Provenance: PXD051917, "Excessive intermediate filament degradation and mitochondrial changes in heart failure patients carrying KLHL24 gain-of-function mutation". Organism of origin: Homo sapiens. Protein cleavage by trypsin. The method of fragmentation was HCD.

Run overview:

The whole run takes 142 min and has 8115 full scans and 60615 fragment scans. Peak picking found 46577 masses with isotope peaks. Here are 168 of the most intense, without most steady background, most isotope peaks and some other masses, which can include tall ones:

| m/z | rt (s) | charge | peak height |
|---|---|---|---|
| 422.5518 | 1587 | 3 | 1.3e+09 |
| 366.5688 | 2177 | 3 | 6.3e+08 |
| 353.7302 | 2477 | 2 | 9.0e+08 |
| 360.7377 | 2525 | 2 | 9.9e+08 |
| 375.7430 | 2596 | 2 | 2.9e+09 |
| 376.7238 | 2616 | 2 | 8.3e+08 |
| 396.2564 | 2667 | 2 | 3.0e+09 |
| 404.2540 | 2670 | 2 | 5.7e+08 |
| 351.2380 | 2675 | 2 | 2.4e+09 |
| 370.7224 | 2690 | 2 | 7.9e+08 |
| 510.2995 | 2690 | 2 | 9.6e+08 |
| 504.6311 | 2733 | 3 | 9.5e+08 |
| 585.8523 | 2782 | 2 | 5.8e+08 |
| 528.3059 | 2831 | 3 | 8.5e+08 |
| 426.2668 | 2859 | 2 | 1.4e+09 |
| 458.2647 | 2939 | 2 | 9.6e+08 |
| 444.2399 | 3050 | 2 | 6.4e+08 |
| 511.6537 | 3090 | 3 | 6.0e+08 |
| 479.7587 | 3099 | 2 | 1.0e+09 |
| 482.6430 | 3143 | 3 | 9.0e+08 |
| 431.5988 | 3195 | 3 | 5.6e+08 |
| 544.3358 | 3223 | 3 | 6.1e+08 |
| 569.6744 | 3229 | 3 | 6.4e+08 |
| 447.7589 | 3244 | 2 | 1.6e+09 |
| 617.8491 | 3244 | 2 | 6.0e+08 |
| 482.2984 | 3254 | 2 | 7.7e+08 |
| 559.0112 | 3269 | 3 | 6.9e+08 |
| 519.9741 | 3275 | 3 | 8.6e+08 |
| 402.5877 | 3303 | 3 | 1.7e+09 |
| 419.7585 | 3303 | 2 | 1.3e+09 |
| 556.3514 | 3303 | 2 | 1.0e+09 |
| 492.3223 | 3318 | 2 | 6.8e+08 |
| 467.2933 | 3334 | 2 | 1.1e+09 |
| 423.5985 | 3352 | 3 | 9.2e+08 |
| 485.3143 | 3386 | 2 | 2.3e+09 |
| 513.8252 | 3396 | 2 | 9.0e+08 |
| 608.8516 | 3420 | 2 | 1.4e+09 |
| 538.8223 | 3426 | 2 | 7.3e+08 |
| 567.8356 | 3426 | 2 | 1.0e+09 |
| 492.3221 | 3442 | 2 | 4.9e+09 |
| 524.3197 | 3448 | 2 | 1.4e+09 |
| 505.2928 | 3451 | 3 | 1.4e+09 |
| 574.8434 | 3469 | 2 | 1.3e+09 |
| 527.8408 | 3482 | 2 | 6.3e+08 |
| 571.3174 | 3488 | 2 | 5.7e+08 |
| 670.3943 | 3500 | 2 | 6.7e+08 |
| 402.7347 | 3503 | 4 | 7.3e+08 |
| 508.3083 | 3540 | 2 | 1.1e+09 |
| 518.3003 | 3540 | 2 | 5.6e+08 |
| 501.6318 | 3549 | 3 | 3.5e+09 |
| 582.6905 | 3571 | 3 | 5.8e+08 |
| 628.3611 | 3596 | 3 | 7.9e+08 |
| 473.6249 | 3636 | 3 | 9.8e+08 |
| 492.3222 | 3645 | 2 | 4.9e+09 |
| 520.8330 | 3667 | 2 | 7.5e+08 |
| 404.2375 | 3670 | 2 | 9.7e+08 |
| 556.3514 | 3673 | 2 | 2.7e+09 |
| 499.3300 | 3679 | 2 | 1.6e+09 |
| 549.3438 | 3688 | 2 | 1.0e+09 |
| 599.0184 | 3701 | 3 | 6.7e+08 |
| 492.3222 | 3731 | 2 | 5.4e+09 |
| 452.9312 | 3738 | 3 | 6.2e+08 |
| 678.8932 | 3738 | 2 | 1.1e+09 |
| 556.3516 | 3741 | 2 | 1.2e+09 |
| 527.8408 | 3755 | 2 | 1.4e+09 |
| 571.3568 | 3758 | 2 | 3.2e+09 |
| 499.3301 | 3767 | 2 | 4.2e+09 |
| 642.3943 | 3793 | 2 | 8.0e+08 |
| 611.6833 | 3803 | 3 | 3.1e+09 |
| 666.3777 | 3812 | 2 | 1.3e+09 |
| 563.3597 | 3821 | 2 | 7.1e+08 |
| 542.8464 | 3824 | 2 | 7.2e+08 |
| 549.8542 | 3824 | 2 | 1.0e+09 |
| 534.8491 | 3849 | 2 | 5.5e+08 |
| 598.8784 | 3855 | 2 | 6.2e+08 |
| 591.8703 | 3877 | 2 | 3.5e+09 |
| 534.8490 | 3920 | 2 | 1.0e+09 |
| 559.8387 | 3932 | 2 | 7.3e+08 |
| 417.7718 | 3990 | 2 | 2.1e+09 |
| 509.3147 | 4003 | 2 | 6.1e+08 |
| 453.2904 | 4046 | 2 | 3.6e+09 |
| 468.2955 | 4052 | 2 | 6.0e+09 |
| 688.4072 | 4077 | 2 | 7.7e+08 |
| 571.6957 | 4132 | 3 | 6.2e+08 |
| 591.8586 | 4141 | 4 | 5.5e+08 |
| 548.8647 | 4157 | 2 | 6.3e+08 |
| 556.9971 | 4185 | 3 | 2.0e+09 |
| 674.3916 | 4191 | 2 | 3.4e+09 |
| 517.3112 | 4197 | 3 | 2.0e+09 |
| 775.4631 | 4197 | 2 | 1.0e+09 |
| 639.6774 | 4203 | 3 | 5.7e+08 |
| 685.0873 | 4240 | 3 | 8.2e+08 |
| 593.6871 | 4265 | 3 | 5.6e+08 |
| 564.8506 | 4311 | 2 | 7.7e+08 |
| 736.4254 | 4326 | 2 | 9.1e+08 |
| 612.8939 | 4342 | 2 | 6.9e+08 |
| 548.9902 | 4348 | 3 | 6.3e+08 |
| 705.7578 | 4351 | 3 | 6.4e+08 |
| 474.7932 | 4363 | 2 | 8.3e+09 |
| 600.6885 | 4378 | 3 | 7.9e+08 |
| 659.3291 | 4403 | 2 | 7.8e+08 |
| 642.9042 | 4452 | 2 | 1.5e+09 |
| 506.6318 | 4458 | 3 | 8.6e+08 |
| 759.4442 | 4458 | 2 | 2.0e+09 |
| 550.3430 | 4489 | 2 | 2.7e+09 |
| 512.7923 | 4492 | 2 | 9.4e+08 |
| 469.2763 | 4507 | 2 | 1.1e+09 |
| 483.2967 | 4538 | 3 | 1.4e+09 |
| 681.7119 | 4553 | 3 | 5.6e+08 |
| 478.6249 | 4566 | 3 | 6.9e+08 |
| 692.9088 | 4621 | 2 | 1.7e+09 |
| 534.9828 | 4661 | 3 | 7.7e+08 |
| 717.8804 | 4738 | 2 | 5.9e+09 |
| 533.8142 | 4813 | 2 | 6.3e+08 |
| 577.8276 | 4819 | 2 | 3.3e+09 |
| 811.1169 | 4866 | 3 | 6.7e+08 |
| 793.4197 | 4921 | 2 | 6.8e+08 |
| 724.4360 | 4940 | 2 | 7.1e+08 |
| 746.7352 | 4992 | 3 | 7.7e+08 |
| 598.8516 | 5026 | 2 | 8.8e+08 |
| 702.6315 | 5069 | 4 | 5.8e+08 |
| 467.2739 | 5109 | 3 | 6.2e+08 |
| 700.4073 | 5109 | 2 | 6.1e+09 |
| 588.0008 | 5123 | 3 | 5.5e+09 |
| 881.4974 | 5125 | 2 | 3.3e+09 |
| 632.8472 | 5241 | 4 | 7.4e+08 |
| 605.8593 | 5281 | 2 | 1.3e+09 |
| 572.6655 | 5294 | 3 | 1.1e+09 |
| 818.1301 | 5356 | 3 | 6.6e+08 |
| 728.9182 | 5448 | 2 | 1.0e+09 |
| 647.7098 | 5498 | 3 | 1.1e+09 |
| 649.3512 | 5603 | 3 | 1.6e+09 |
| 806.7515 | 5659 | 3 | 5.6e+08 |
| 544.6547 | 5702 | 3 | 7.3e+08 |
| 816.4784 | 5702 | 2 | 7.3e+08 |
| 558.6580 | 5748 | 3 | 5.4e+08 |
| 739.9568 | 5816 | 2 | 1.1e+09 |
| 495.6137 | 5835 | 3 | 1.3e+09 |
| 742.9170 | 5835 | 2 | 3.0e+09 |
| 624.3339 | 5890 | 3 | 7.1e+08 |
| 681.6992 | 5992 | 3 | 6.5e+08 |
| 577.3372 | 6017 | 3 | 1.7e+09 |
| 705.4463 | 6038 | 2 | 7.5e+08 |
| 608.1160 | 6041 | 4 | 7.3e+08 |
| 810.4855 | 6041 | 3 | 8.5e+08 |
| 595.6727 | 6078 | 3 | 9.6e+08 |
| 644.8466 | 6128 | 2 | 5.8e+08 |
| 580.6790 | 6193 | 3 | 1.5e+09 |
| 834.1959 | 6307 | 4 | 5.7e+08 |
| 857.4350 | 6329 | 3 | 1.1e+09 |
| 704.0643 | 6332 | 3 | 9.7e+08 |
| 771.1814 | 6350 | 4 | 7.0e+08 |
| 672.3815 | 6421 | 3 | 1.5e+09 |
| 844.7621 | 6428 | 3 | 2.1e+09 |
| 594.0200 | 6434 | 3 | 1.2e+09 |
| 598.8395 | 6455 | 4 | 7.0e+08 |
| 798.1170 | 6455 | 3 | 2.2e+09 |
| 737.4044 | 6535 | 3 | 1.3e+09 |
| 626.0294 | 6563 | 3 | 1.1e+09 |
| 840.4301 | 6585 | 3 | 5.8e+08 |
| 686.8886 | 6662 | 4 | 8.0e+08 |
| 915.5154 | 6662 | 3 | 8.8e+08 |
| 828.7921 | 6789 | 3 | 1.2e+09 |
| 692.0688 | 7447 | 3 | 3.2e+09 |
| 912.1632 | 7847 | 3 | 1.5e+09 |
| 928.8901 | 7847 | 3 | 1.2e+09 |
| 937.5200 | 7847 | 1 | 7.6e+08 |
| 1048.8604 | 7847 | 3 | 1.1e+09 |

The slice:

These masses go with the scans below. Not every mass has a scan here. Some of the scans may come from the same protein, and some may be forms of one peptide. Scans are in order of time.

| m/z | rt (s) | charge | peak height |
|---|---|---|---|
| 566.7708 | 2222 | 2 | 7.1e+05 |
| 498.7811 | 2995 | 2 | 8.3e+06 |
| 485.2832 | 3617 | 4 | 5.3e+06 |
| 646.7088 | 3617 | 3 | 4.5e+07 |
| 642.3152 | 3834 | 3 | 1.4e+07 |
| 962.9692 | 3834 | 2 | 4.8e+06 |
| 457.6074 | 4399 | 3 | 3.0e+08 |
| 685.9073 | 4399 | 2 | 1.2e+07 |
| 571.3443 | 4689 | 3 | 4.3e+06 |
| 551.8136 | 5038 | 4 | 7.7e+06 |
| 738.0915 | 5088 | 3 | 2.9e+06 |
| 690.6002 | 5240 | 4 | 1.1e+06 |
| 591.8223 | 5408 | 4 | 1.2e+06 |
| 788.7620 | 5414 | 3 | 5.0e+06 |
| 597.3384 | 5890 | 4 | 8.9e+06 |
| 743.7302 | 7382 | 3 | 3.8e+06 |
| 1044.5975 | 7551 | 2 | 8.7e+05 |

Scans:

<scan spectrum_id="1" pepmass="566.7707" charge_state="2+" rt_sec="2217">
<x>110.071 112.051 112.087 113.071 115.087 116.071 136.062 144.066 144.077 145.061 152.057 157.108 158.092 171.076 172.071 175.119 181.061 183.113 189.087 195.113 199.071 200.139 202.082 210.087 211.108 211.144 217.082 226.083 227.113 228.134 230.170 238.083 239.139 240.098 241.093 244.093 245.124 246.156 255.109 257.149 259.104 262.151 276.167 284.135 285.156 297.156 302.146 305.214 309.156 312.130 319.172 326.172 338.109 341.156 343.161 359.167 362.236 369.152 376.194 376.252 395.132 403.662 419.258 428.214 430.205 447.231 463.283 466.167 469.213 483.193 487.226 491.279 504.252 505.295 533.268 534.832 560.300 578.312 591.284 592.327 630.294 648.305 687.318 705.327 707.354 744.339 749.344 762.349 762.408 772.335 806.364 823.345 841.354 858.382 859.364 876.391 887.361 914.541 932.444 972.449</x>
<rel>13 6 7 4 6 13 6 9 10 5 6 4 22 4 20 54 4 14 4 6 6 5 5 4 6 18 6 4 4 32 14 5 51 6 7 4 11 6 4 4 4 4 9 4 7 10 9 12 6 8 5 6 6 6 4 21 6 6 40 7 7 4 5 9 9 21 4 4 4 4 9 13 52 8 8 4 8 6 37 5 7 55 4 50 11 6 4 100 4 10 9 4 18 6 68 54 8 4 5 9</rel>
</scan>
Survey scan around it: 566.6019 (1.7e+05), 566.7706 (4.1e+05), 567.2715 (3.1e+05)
Matched peaks: 112.087 [Imm-R-NH3] | 116.071 [a1] | 144.066 [b1] | 144.077 [internal-NG-CO] | 145.061 [internal-GS] | 157.108 [y1-H2O] | 158.092 [y1-NH3] | 172.071 [internal-NG] | 175.119 [y1] | 200.139 [internal-LN-CO] | 202.082 [internal-GGS] | 228.134 [internal-LN] | 239.139 [b2-H2O] | 245.124 [y2-NH3] | 257.149 [b2] | 259.104 [internal-GGGS] | 262.151 [y2] | 285.156 [internal-LNG] | 302.146 [y3-NH3] | 319.172 [y3] | 359.167 [y4-NH3] | 376.194 [y4] | 428.214 [b4] | 430.205 [y5-NH3] | 447.231 [y5] | 487.226 [y6-NH3] | 504.252 [y6] | 591.284 [y7] | 630.294 [y8-H2O] | 648.305 [y8] | 687.318 [y9-H2O] | 705.327 [y9] | 744.339 [y10-H2O] | 762.349 [y10] | 858.382 [y11-H2O] | 859.364 [y11-NH3] | 876.391 [y11] | 972.449 [y12-NH3]
Possible sequences:
  (ac)-TLNGGGSGAGGSR - 99%
Protein: GTP-binding protein RAD (RRAD, P55042)

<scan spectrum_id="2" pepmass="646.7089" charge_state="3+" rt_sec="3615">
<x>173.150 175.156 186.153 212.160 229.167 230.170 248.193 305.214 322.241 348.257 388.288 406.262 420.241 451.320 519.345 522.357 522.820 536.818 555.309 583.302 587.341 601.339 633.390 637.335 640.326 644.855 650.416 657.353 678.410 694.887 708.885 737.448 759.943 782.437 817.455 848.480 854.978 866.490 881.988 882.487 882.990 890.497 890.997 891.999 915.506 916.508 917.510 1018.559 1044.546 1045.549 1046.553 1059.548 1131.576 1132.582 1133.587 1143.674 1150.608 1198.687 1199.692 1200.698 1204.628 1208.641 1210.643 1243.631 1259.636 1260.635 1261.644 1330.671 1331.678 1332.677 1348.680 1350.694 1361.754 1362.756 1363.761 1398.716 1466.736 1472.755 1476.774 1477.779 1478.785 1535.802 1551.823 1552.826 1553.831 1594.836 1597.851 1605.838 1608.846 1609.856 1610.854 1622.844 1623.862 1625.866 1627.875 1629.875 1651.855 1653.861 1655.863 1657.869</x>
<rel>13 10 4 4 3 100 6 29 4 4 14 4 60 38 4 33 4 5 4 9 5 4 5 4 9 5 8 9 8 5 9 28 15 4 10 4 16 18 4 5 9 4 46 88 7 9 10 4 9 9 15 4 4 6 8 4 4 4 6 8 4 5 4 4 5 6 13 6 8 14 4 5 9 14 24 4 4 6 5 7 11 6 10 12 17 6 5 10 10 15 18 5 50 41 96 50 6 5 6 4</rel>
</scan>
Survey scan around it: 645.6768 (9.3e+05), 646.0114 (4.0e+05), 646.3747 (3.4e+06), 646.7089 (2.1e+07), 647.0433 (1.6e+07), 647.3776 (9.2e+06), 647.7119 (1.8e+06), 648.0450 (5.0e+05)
Matched peaks: 305.214 [intact tag] | 420.241 [b1] | 451.320 [y1] | 522.357 [y2] | 536.818 [b4++] | 555.309 [a2] | 583.302 [b2] | 601.339 [b5++] | 633.390 [y3-NH3] | 640.326 [b3] | 644.855 [b6++] | 650.416 [y3] | 678.410 [y7++] | 708.885 [b7++] | 737.448 [y4] | 759.943 [y8++] | 782.437 [internal-YGK(tmtpro)E] | 848.480 [y5-H2O] | 866.490 [y5]
Possible sequences:
  (tmtpro)-DYGK(tmtpro)ESQAK(tmtpro) - 99%
Protein: Small ribosomal subunit protein eS12 (RPS12, P25398)

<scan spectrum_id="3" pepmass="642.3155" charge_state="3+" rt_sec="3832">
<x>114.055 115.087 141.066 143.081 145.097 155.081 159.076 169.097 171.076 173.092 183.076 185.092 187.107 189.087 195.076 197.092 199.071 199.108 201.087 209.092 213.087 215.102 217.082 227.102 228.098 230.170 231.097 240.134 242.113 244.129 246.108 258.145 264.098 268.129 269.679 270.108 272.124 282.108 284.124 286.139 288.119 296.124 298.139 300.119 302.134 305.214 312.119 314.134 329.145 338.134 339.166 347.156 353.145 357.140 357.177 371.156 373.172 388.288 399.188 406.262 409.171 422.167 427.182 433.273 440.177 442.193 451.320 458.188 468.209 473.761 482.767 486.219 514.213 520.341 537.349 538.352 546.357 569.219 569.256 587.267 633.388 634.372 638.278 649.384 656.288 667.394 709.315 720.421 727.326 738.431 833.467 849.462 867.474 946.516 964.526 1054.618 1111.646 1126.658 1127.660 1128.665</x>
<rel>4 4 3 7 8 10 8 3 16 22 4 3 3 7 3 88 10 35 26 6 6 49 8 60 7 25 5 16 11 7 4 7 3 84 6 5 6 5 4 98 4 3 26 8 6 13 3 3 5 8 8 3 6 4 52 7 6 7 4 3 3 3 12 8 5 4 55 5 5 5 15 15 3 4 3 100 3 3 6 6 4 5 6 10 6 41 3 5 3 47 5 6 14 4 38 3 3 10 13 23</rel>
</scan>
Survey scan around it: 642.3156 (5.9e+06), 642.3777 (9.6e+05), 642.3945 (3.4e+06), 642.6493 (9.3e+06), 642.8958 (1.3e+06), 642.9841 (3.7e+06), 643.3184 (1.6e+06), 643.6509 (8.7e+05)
Matched peaks: 114.055 [b1] | 115.087 [internal-AA-CO] | 141.066 [internal-SA-H2O] | 143.081 [internal-AA] | 145.097 [internal-TA-CO] | 155.081 [internal-TA-H2O] | 159.076 [internal-SA] | 171.076 [internal-TS-H2O] | 173.092 [internal-TA] | 183.076 [internal-AE-H2O] | 187.107 [a2] | 189.087 [internal-TS] | 197.092 [b2-H2O] | 199.071 [internal-SE-H2O] | 199.108 [internal-EP-CO] | 201.087 [internal-AE] | 209.092 [internal-EP-H2O] | 213.087 [internal-ET-H2O] | 215.102 [b2] | 217.082 [internal-SE] | 227.102 [internal-EP] | 228.098 [internal-SAS-H2O] | 231.097 [internal-ET] | 244.129 [internal-TAA] | 246.108 [internal-SAS] | 258.145 [a3] | 268.129 [b3-H2O] | 269.679 [y2++] | 270.108 [internal-ASE-H2O] | 272.124 [internal-AAE] | 284.124 [internal-AET-H2O] | 286.139 [b3] | 288.119 [internal-ASE] | 296.124 [internal-SEP-H2O] | 298.139 [internal-PEA] | 302.134 [internal-AET] | 305.214 [intact tag] | 314.134 [internal-SEP] | 339.166 [b4-H2O] | 347.156 [internal-TSAS] | 357.177 [b4] | 373.172 [internal-TAAE] | 427.182 [internal-EPEA] | 451.320 [y1] | 468.209 [b5-H2O] | 473.761 [y6-H2O++] | 482.767 [y6++] | 486.219 [b5] | 514.213 [internal-PEAES] | 520.341 [y2-H2O] | 538.352 [y2] | 569.256 [b6-H2O] | 587.267 [b6] | 649.384 [y3-H2O] | 656.288 [b7-H2O] | 667.394 [y3] | 720.421 [y4-H2O] | 727.326 [b8-H2O] | 738.431 [y4] | 849.462 [y5-H2O] | 867.474 [y5] | 946.516 [y6-H2O] | 964.526 [y6]
Possible sequences:
  (ac)-ATAAETSASEPEAESK(tmtpro) - 99%
Protein: Spliceosome associated factor 3, U4/U6 recycling protein (SART3, Q15020)

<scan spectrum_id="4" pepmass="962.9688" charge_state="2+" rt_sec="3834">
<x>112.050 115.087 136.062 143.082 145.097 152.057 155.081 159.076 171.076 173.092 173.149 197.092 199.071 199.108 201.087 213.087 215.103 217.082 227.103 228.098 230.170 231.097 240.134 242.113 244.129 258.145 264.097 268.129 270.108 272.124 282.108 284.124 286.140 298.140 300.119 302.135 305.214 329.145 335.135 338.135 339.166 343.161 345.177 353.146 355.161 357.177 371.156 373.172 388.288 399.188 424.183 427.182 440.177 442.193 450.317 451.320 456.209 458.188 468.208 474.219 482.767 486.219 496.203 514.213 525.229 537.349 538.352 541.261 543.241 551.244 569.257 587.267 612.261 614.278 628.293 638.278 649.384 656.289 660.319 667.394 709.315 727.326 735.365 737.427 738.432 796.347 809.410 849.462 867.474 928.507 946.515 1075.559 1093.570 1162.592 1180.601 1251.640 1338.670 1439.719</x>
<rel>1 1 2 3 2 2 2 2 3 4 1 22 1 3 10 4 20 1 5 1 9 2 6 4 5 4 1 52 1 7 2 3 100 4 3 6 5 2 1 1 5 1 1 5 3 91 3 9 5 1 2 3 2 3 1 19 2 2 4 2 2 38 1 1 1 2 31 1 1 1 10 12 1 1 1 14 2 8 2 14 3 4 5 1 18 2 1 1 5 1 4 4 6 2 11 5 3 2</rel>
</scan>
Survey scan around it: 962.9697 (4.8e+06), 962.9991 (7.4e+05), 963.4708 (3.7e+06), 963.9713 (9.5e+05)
Same neutral mass as scan 3, at another charge and at about the same time. Shared peaks include scan 3's b4, b5, b6, y1, y2, y3, y4 and y5.
Matched peaks: 115.087 [internal-AA-CO] | 143.082 [internal-AA] | 145.097 [internal-TA-CO] | 155.081 [internal-TA-H2O] | 159.076 [internal-SA] | 173.092 [internal-TA] | 197.092 [b2-H2O] | 199.071 [internal-SE-H2O] | 199.108 [internal-EP-CO] | 201.087 [internal-AE] | 213.087 [internal-ET-H2O] | 215.103 [b2] | 217.082 [internal-SE] | 227.103 [internal-EP] | 231.097 [internal-ET] | 244.129 [internal-TAA] | 258.145 [a3] | 268.129 [b3-H2O] | 272.124 [internal-AAE] | 284.124 [internal-AET-H2O] | 286.140 [b3] | 298.140 [internal-PEA] | 302.135 [internal-AET] | 305.214 [intact tag] | 339.166 [b4-H2O] | 357.177 [b4] | 373.172 [internal-TAAE] | 427.182 [internal-EPEA] | 451.320 [y1] | 468.208 [b5-H2O] | 486.219 [b5] | 514.213 [internal-PEAES] | 538.352 [y2] | 569.257 [b6-H2O] | 587.267 [b6] | 649.384 [y3-H2O] | 656.289 [b7-H2O] | 667.394 [y3] | 727.326 [b8-H2O] | 738.432 [y4] | 849.462 [y5-H2O] | 867.474 [y5] | 946.515 [y6-H2O] | 1075.559 [y7-H2O] | 1093.570 [y7] | 1162.592 [y8-H2O] | 1180.601 [y8] | 1251.640 [y9] | 1338.670 [y10] | 1439.719 [y11]
Possible sequences:
  (ac)-ATAAETSASEPEAESK(tmtpro) - 99%
Protein: Spliceosome associated factor 3, U4/U6 recycling protein (SART3, Q15020)

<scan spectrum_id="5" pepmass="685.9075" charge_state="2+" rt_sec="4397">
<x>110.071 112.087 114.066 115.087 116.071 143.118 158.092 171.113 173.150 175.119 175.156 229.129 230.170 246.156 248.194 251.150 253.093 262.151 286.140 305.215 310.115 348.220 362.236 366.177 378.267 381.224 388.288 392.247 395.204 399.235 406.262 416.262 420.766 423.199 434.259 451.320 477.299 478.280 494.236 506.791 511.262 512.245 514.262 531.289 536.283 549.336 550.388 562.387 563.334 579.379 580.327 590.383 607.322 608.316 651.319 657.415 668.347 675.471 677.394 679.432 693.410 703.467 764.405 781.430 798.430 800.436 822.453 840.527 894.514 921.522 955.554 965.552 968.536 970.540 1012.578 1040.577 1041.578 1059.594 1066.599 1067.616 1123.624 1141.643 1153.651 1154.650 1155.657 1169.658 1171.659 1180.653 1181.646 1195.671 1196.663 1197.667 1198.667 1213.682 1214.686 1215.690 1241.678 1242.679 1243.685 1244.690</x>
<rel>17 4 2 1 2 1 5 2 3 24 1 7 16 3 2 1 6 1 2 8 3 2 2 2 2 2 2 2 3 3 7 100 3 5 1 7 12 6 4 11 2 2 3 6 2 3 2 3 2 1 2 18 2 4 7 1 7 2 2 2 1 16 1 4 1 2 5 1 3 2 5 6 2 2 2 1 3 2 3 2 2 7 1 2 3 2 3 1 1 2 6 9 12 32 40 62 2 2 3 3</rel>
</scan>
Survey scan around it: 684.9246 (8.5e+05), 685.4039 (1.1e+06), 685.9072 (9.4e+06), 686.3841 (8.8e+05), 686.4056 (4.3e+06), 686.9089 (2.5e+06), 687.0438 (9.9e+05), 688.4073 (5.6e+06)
Matched peaks: 110.071 [Imm-H] | 112.087 [Imm-R-NH3] | 143.118 [internal-GL-CO] | 158.092 [y1-NH3] | 171.113 [internal-GL] | 175.119 [y1] | 229.129 [y2-NH3] | 246.156 [y2] | 251.150 [internal-IH] | 253.093 [internal-HD] | 286.140 [internal-DGL] | 305.215 [intact tag] | 310.115 [internal-HDG] | 366.177 [internal-IHD] | 378.267 [a1] | 399.235 [y4-NH3] | 406.262 [b1] | 416.262 [y4] | 420.766 [b5++] | 423.199 [internal-IHDG] | 477.299 [b2] | 478.280 [b6++] | 506.791 [b7++] | 514.262 [y5-NH3] | 531.289 [y5] | 562.387 [a3] | 563.334 [b8++] | 590.383 [b3] | 651.319 [y6-NH3] | 668.347 [y6] | 675.471 [a4] | 677.394 [precursor-NH3++] | 703.467 [b4] | 764.405 [y7-NH3] | 781.430 [y7] | 840.527 [b5] | 894.514 [y8] | 955.554 [b6] | 965.552 [y9] | 1012.578 [b7]
Possible sequences:
  (tmtpro)-TALIHDGLAR - 99%
Protein: Small ribosomal subunit protein eS12 (RPS12, P25398)

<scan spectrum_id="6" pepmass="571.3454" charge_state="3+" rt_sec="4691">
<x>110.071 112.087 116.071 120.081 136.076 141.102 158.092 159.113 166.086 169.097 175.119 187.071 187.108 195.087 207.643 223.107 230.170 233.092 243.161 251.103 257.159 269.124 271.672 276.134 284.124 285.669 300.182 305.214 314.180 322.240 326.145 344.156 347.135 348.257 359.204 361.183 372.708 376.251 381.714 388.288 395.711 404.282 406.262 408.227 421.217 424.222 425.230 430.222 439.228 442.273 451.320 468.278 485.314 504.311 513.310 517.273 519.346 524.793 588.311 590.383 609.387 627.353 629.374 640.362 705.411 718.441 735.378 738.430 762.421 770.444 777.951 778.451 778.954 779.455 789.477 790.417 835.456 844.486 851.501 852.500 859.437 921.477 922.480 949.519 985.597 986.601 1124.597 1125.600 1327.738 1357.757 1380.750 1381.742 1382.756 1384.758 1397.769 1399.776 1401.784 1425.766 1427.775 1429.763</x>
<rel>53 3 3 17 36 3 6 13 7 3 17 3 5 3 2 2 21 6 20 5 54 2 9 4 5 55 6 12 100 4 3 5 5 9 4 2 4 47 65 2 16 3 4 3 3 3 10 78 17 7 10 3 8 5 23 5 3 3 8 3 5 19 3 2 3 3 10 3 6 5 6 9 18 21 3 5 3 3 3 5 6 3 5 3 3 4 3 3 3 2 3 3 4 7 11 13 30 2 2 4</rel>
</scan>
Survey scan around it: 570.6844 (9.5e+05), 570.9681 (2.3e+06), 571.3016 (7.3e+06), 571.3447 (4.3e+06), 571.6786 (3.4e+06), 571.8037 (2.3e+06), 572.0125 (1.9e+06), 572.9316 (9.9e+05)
Matched peaks: 112.087 [Imm-R-NH3] | 305.214 [intact tag] | 406.262 [b1] | 451.320 [y1] | 504.311 [y6++] | 519.346 [b2] | 590.383 [b3] | 609.387 [y3] | 705.411 [b4] | 738.430 [y4] | 844.486 [b5-NH3]
Possible sequences:
  (tmtpro)-TLADRLEGTK(tmtpro) - 90%
Protein: Ribosomal oxygenase 2 (RIOX2, Q8IUF8)

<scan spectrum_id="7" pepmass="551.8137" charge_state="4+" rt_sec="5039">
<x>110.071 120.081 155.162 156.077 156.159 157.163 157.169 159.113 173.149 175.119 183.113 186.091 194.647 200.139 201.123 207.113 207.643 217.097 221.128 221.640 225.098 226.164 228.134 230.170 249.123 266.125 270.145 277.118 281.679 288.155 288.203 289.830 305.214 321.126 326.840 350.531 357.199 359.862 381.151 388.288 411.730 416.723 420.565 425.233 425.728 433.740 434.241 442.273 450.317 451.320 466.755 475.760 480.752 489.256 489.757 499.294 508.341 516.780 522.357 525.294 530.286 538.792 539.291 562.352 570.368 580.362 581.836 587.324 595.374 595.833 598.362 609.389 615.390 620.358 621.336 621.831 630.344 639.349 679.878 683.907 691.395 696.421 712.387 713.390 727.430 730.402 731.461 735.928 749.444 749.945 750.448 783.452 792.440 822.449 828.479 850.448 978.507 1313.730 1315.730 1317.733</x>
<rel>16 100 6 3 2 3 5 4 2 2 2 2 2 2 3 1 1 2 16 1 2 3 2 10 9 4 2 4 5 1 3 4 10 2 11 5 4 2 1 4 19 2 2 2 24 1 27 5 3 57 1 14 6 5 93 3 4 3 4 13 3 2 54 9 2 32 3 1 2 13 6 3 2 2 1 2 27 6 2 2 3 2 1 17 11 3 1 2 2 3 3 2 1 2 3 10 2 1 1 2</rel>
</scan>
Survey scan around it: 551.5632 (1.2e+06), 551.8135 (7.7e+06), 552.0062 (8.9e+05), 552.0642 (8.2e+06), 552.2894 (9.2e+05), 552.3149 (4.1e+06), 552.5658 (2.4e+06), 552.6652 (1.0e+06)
Matched peaks: 110.071 [Imm-H] | 120.081 [Imm-F] | 183.113 [internal-IS-H2O] | 200.139 [internal-QV-CO] | 201.123 [internal-IS] | 221.128 [internal-TF-CO] | 221.640 [b1++] | 226.164 [y1++] | 228.134 [internal-QV] | 249.123 [internal-TF] | 266.125 [internal-HQ] | 270.145 [internal-SVT-H2O] | 277.118 [internal-FE] | 281.679 [y2-H2O++] | 288.155 [internal-SVT] | 305.214 [intact tag] | 326.840 [b6+++] | 357.199 [b4++] | 359.862 [b7+++] | 381.151 [internal-DHQ] | 416.723 [b5-H2O++] | 425.728 [b5++] | 442.273 [b1] | 451.320 [y1] | 480.752 [b6-H2O++] | 489.757 [b6++] | 499.294 [b2] | 530.286 [b7-H2O++] | 539.291 [b7++] | 562.352 [y2-H2O] | 570.368 [a3] | 580.362 [y2] | 587.324 [b8-NH3++] | 595.833 [b8++] | 598.362 [b3] | 630.344 [b9-H2O++] | 639.349 [b9++] | 679.878 [b10-H2O++] | 713.390 [b4] | 727.430 [y3] | 730.402 [b11-H2O++] | 822.449 [a5] | 828.479 [y4] | 850.448 [b5] | 978.507 [b6]
Possible sequences:
  (tmtpro)-HGVDHQVISVTFEK(tmtpro) - 99%
Protein: Spliceosome associated factor 3, U4/U6 recycling protein (SART3, Q15020)

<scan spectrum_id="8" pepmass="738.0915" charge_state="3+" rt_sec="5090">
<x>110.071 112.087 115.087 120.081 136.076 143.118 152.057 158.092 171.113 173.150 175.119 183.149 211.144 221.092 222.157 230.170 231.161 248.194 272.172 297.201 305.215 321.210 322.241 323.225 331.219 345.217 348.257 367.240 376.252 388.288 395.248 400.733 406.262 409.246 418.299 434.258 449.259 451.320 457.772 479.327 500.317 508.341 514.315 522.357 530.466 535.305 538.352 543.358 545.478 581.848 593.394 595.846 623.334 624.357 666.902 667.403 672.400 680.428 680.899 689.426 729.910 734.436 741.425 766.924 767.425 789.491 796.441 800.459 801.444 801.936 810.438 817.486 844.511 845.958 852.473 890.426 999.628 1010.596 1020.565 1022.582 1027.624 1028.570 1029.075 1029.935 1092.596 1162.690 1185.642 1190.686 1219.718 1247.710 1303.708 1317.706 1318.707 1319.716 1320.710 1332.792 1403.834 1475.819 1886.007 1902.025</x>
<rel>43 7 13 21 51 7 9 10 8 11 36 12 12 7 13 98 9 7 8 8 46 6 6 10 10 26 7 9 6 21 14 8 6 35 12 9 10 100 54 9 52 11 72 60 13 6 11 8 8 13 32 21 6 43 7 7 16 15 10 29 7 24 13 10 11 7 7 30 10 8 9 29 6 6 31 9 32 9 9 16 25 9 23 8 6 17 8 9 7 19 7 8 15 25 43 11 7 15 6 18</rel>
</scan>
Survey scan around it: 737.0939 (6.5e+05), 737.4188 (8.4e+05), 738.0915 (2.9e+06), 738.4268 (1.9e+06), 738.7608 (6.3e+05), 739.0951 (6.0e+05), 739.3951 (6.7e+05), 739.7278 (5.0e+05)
Matched peaks: 112.087 [Imm-R-NH3] | 136.076 [Imm-Y] | 143.118 [internal-GL-CO] | 171.113 [internal-GL] | 183.149 [internal-PL-CO] | 211.144 [internal-PL] | 221.092 [internal-YG] | 231.161 [b1++] | 297.201 [y3++] | 305.215 [intact tag] | 345.217 [b3++] | 400.733 [b4-NH3++] | 409.246 [b4++] | 449.259 [b5-NH3++] | 451.320 [y1] | 457.772 [b5++] | 514.315 [b6++] | 522.357 [y2] | 543.358 [b2-NH3] | 593.394 [y3] | 595.846 [b7++] | 624.357 [b8++] | 672.400 [b3-NH3] | 680.428 [y4] | 680.899 [b9++] | 689.426 [b3] | 766.924 [b11++] | 767.425 [b11++ 13C] | 789.491 [a4] | 800.459 [b4-NH3] | 810.438 [b12++] | 817.486 [b4] | 845.958 [b13++] | 852.473 [y6] | 999.628 [a6] | 1010.596 [b6-NH3] | 1022.582 [y8] | 1027.624 [b6] | 1162.690 [a7] | 1185.642 [y9] | 1190.686 [b7] | 1219.718 [a8] | 1247.710 [b8] | 1475.819 [b10]
Possible sequences:
  (tmtpro)-RVEQPLYGLDGSAAK(tmtpro) - 99%
Protein: Serine/threonine-protein kinase tousled-like 2 (TLK2, Q86UE8)

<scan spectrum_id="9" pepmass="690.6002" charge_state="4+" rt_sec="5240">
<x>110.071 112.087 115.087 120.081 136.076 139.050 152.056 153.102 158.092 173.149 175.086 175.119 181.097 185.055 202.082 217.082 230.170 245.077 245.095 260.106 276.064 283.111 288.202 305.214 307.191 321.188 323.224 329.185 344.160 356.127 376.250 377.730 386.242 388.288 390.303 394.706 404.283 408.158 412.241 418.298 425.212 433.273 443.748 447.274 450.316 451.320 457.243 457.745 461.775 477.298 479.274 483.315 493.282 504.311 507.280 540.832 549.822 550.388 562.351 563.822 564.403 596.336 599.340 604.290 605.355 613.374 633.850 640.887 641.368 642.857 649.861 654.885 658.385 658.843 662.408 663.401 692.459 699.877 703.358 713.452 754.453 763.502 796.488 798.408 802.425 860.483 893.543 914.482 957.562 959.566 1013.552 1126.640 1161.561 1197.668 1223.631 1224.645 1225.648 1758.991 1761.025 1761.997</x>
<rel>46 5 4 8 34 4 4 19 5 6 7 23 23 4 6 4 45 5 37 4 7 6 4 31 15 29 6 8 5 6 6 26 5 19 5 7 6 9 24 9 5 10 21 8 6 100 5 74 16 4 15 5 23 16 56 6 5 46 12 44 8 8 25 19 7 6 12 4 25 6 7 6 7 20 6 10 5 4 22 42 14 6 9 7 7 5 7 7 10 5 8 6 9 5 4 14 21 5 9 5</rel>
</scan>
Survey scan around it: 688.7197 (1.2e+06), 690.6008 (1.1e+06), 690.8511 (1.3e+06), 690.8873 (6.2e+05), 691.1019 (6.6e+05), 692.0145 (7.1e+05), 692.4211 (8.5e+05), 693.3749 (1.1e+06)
Matched peaks: 110.071 [Imm-H] | 136.076 [Imm-Y] | 202.082 [internal-SN] | 217.082 [internal-DE-CO] | 245.077 [internal-DE] | 245.095 [internal-PM(ox)] | 260.106 [internal-C(cam)V] | 276.064 [internal-C(cam)D] | 305.214 [intact tag] | 321.188 [b3++] | 377.730 [b4++] | 408.158 [internal-PM(ox)Y] | 433.273 [b1] | 447.274 [y5-CH4SO++] | 451.320 [y1] | 457.745 [b5++] | 479.274 [y5++] | 504.311 [b2] | 507.280 [b6++] | 550.388 [y2] | 563.822 [b7++] | 599.340 [b8++] | 613.374 [a3] | 633.850 [b9-H2O++] | 641.368 [b3] | 642.857 [b9++] | 699.877 [b10++] | 713.452 [y3] | 754.453 [b4] | 796.488 [y4-CH4SO] | 860.483 [y4] | 893.543 [y5-CH4SO] | 914.482 [b5] | 1013.552 [b6] | 1126.640 [b7] | 1197.668 [b8]
Possible sequences:
  (tmtpro)-QAHLC(cam)VLASNC(cam)DEPM(ox)YVK(tmtpro) - 99%
Protein: Small ribosomal subunit protein eS12 (RPS12, P25398)

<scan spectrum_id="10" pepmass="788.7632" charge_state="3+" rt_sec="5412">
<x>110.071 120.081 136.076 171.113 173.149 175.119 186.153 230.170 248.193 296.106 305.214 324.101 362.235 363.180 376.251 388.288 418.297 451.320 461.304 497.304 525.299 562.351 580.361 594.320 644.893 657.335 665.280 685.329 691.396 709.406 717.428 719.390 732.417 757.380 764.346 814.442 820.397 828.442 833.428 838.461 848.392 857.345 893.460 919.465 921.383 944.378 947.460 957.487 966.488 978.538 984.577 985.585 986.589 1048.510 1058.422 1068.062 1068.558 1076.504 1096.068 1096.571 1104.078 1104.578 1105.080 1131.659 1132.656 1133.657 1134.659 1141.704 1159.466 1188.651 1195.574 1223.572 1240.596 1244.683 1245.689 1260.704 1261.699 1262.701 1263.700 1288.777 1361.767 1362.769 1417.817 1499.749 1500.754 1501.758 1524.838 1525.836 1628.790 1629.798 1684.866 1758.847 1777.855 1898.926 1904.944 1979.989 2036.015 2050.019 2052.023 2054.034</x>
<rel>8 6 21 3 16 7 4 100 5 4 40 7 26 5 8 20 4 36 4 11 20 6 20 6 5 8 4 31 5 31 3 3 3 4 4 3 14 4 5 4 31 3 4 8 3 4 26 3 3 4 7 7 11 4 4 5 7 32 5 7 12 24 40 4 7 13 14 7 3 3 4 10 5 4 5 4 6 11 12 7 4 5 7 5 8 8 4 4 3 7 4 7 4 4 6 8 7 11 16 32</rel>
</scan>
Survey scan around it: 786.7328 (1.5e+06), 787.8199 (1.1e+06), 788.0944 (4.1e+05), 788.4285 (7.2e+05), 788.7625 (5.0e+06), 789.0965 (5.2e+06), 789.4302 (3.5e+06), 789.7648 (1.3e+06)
Matched peaks: 120.081 [Imm-F] | 136.076 [Imm-Y] | 305.214 [intact tag] | 362.235 [b1] | 451.320 [y1] | 497.304 [a2] | 525.299 [b2] | 562.351 [y2-H2O] | 580.361 [y2] | 644.893 [y5++] | 657.335 [a3] | 685.329 [b3] | 691.396 [y3-H2O] | 709.406 [y3] | 820.397 [a4] | 828.442 [b8++] | 838.461 [internal-EFK(tmtpro)E] | 848.392 [b4] | 919.465 [a5] | 947.460 [b5] | 957.487 [b10++] | 1048.510 [a6] | 1076.504 [b6] | 1141.704 [y4] | 1195.574 [a7] | 1223.572 [b7] | 1288.777 [y5] | 1417.817 [y6]
Possible sequences:
  (tmtpro)-GYC(cam)YVEFK(tmtpro)EEK(tmtpro) - 99%
Protein: Spliceosome associated factor 3, U4/U6 recycling protein (SART3, Q15020)

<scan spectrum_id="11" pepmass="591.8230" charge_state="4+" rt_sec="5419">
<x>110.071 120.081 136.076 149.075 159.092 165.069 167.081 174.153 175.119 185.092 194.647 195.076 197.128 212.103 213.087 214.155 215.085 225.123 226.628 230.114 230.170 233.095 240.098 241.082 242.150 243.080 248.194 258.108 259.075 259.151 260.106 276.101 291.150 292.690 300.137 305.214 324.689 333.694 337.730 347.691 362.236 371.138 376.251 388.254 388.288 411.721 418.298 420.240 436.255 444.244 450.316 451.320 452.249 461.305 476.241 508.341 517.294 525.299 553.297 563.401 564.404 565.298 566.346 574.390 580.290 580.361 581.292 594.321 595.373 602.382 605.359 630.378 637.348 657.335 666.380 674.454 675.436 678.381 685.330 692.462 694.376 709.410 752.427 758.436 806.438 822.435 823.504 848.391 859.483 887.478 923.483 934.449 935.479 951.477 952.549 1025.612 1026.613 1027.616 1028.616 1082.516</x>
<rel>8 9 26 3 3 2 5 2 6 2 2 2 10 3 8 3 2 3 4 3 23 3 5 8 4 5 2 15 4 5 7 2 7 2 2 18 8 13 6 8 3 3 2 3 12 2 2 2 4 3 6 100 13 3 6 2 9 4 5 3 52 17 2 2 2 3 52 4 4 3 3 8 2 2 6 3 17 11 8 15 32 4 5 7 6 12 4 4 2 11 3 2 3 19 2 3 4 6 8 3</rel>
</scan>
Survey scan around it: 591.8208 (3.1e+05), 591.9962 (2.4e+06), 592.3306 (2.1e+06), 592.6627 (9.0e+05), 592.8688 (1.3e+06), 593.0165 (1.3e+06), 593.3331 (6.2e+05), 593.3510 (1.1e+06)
The same neutral mass as scan 10, at another charge and at about the same time. Shared peaks include scan 10's b1, b2, b3, b4, y1, y2 and y3.
Matched peaks: 120.081 [Imm-F] | 136.076 [Imm-Y] | 305.214 [intact tag] | 362.236 [b1] | 451.320 [y1] | 525.299 [b2] | 580.361 [y2] | 657.335 [a3] | 685.330 [b3] | 709.410 [y3] | 848.391 [b4]
Possible sequences:
  (tmtpro)-GYC(cam)YVEFK(tmtpro)EEK(tmtpro) - 99%
Protein: Spliceosome associated factor 3, U4/U6 recycling protein (SART3, Q15020)
Looks chimeric with: (tmtpro)-M(ox)ELQEMQLK(tmtpro) [z=3] - 564.404 [y2] | 581.292 [b2] | 692.462 [y3] | 694.376 [b3] | 822.435 [b4] | 823.504 [y4] | 951.477 [b5] | 952.549 [y5] | 1082.516 [b6]

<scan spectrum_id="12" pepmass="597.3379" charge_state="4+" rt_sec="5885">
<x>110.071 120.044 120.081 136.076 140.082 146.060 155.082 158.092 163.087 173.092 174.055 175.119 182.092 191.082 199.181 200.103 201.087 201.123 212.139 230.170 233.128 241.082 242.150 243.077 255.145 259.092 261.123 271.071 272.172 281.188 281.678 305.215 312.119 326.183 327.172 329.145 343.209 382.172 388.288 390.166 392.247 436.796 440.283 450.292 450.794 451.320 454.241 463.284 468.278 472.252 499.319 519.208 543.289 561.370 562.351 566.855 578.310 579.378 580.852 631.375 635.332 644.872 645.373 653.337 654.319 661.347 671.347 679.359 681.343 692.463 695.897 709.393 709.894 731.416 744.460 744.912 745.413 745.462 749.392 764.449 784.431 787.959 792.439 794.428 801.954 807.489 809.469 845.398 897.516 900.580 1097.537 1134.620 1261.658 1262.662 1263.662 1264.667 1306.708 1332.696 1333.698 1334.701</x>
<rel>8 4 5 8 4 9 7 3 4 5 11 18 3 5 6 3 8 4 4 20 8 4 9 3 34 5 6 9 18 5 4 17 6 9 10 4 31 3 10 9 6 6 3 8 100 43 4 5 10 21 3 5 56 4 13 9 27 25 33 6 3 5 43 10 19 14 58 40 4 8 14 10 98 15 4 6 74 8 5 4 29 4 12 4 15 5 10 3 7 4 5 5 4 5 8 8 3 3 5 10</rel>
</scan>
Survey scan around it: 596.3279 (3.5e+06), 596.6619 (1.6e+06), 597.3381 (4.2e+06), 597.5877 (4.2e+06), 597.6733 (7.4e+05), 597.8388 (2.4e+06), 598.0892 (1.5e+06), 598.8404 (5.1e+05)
Matched peaks: 136.076 [Imm-Y] | 158.092 [y1-NH3] | 173.092 [internal-EA-CO] | 175.119 [y1] | 200.103 [internal-QA] | 201.087 [internal-EA] | 233.128 [internal-PY-CO] | 241.082 [internal-EE-H2O] | 242.150 [internal-LQ] | 255.145 [y2-NH3] | 259.092 [internal-EE] | 261.123 [internal-PY] | 272.172 [y2] | 305.215 [intact tag] | 326.183 [y3-NH3] | 327.172 [y6-H2O++] | 329.145 [internal-QAE] | 343.209 [y3] | 390.166 [internal-PYE] | 440.283 [a1] | 450.794 [b2++] | 454.241 [y4-H2O] | 468.278 [b1] | 472.252 [y4] | 499.319 [b3++] | 519.208 [internal-PYEE] | 543.289 [y5] | 580.852 [b4++] | 645.373 [b5++] | 653.337 [y6-H2O] | 654.319 [y6-NH3] | 671.347 [y6] | 709.894 [b6++] | 745.413 [b7++] | 784.431 [y7] | 801.954 [b8++] | 897.516 [y8] | 900.580 [b2]
Possible sequences:
  (tmtpro)-YK(tmtpro)PYEEALLQAEAPR - 99%
Protein: Spliceosome associated factor 3, U4/U6 recycling protein (SART3, Q15020)

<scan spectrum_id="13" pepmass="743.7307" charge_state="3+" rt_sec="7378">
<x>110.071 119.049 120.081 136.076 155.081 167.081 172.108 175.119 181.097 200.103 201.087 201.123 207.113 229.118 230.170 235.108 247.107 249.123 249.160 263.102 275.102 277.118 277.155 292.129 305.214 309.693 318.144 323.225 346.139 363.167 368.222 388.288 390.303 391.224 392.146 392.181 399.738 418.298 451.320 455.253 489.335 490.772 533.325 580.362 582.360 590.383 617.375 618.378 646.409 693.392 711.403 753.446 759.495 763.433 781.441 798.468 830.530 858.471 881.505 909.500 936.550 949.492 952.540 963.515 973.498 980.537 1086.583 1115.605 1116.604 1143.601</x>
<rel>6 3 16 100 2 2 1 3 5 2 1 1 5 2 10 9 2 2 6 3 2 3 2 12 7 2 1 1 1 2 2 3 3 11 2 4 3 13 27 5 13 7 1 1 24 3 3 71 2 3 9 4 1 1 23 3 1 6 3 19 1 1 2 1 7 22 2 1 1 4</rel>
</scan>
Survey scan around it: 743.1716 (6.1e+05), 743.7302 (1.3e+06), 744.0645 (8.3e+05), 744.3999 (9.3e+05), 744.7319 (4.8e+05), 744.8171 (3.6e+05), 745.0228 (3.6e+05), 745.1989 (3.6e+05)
Matched peaks: 120.081 [Imm-F] | 136.076 [Imm-Y] | 172.108 [internal-QA-CO] | 200.103 [internal-QA] | 201.087 [internal-AE] | 201.123 [internal-ID-CO] | 207.113 [internal-AY-CO] | 229.118 [internal-ID] | 235.108 [internal-AY] | 249.123 [internal-FE-CO] | 249.160 [internal-YI-CO] | 263.102 [internal-DF] | 277.118 [internal-FE] | 277.155 [internal-YI] | 292.129 [internal-YQ] | 305.214 [intact tag] | 363.167 [internal-YQA] | 390.303 [a1] | 392.146 [internal-DFE] | 392.181 [internal-YID] | 418.298 [b1] | 451.320 [y1] | 489.335 [b2] | 582.360 [y2] | 590.383 [a3] | 618.378 [b3] | 693.392 [y3-H2O] | 711.403 [y3] | 753.446 [a4] | 763.433 [b4-H2O] | 781.441 [b4] | 858.471 [y4] | 881.505 [a5] | 909.500 [b5] | 952.540 [a6] | 963.515 [b6-NH3] | 973.498 [y5] | 980.537 [b6] | 1086.583 [y6] | 1115.605 [a7] | 1116.604 [a7 13C] | 1143.601 [b7]
Possible sequences:
  (tmtpro)-LAEYQAYIDFEMK(tmtpro) - 99%
Protein: Spliceosome associated factor 3, U4/U6 recycling protein (SART3, Q15020)

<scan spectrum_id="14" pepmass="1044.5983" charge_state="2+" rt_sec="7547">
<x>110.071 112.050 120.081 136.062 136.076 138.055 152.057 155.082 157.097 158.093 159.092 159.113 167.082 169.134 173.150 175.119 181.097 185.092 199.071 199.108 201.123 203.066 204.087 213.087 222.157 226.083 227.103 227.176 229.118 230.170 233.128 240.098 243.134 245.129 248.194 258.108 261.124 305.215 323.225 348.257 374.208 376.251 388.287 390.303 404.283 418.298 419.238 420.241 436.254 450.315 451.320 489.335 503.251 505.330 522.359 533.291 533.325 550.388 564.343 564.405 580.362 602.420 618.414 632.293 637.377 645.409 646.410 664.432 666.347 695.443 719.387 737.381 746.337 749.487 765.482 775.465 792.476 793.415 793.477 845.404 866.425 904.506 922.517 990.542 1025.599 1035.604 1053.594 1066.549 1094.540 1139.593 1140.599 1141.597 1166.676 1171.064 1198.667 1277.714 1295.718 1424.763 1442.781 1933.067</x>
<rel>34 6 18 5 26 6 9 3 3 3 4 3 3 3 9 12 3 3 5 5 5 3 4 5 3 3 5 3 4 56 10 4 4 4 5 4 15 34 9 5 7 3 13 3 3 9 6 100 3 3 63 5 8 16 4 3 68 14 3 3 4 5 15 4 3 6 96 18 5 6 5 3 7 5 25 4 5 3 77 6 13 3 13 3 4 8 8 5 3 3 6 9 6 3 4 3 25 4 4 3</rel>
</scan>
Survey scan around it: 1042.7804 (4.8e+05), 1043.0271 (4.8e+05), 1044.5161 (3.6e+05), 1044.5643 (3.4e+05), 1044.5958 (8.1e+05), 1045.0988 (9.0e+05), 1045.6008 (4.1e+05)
Matched peaks: 120.081 [Imm-F] | 136.076 [Imm-Y] | 227.176 [internal-IL] | 233.128 [internal-PY-CO] | 243.134 [internal-IE] | 245.129 [internal-FP] | 261.124 [internal-PY] | 305.215 [intact tag] | 374.208 [internal-PYI] | 420.241 [b1] | 451.320 [y1] | 503.251 [internal-PYIE] | 505.330 [a2] | 533.325 [b2] | 550.388 [y2] | 618.414 [a3] | 632.293 [internal-PYIEE] | 646.410 [b3] | 664.432 [y3] | 746.337 [internal-PYIEEN] | 765.482 [a4] | 775.465 [b4-H2O] | 793.477 [b4] | 904.506 [y5-H2O] | 922.517 [y5] | 1025.599 [a6] | 1035.604 [y6] | 1053.594 [b6] | 1166.676 [b7] | 1198.667 [y7] | 1277.714 [b8-H2O] | 1295.718 [b8] | 1424.763 [b9] | 1442.781 [y9]
Possible sequences:
  (tmtpro)-DILFPYIEENVK(tmtpro) - 99%
Protein: Enolase-phosphatase E1 (ENOPH1, Q9UHY7)

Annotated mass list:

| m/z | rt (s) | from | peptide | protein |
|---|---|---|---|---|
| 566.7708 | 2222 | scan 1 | (ac)-TLNGGGSGAGGSR | RRAD |
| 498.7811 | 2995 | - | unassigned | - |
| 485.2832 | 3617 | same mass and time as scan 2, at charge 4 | (tmtpro)-DYGK(tmtpro)ESQAK(tmtpro) | RPS12 |
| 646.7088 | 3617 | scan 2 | (tmtpro)-DYGK(tmtpro)ESQAK(tmtpro) | RPS12 |
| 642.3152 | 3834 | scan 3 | (ac)-ATAAETSASEPEAESK(tmtpro) | SART3 |
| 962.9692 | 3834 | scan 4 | (ac)-ATAAETSASEPEAESK(tmtpro) | SART3 |
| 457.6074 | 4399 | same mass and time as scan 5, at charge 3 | (tmtpro)-TALIHDGLAR | RPS12 |
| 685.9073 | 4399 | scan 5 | (tmtpro)-TALIHDGLAR | RPS12 |
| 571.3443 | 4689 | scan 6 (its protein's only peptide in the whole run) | (tmtpro)-TLADRLEGTK(tmtpro) | RIOX2 (rests on one peptide) |
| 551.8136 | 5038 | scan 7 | (tmtpro)-HGVDHQVISVTFEK(tmtpro) | SART3 |
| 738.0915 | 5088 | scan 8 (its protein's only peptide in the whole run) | (tmtpro)-RVEQPLYGLDGSAAK(tmtpro) | TLK2 (rests on one peptide) |
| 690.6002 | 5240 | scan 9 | (tmtpro)-QAHLC(cam)VLASNC(cam)DEPM(ox)YVK(tmtpro) | RPS12 |
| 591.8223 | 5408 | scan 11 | (tmtpro)-GYC(cam)YVEFK(tmtpro)EEK(tmtpro) | SART3 |
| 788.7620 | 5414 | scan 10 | (tmtpro)-GYC(cam)YVEFK(tmtpro)EEK(tmtpro) | SART3 |
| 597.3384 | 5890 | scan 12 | (tmtpro)-YK(tmtpro)PYEEALLQAEAPR | SART3 |
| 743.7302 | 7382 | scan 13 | (tmtpro)-LAEYQAYIDFEMK(tmtpro) | SART3 |
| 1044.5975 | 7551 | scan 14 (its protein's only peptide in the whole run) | (tmtpro)-DILFPYIEENVK(tmtpro) | ENOPH1 (rests on one peptide) |

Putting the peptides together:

- Scans 2, 5 and 9: 3 peptides of Small ribosomal subunit protein eS12 (RPS12, P25398). These scans cover residues 24-33, 46-63 and 113-121 of its 132 residues.
- Scans 3, 4, 7, 10, 11, 12 and 13: 5 peptides of Spliceosome associated factor 3, U4/U6 recycling protein (SART3, Q15020). These scans cover residues 2-17, 295-322, 392-405 and 747-757 of its 963 residues.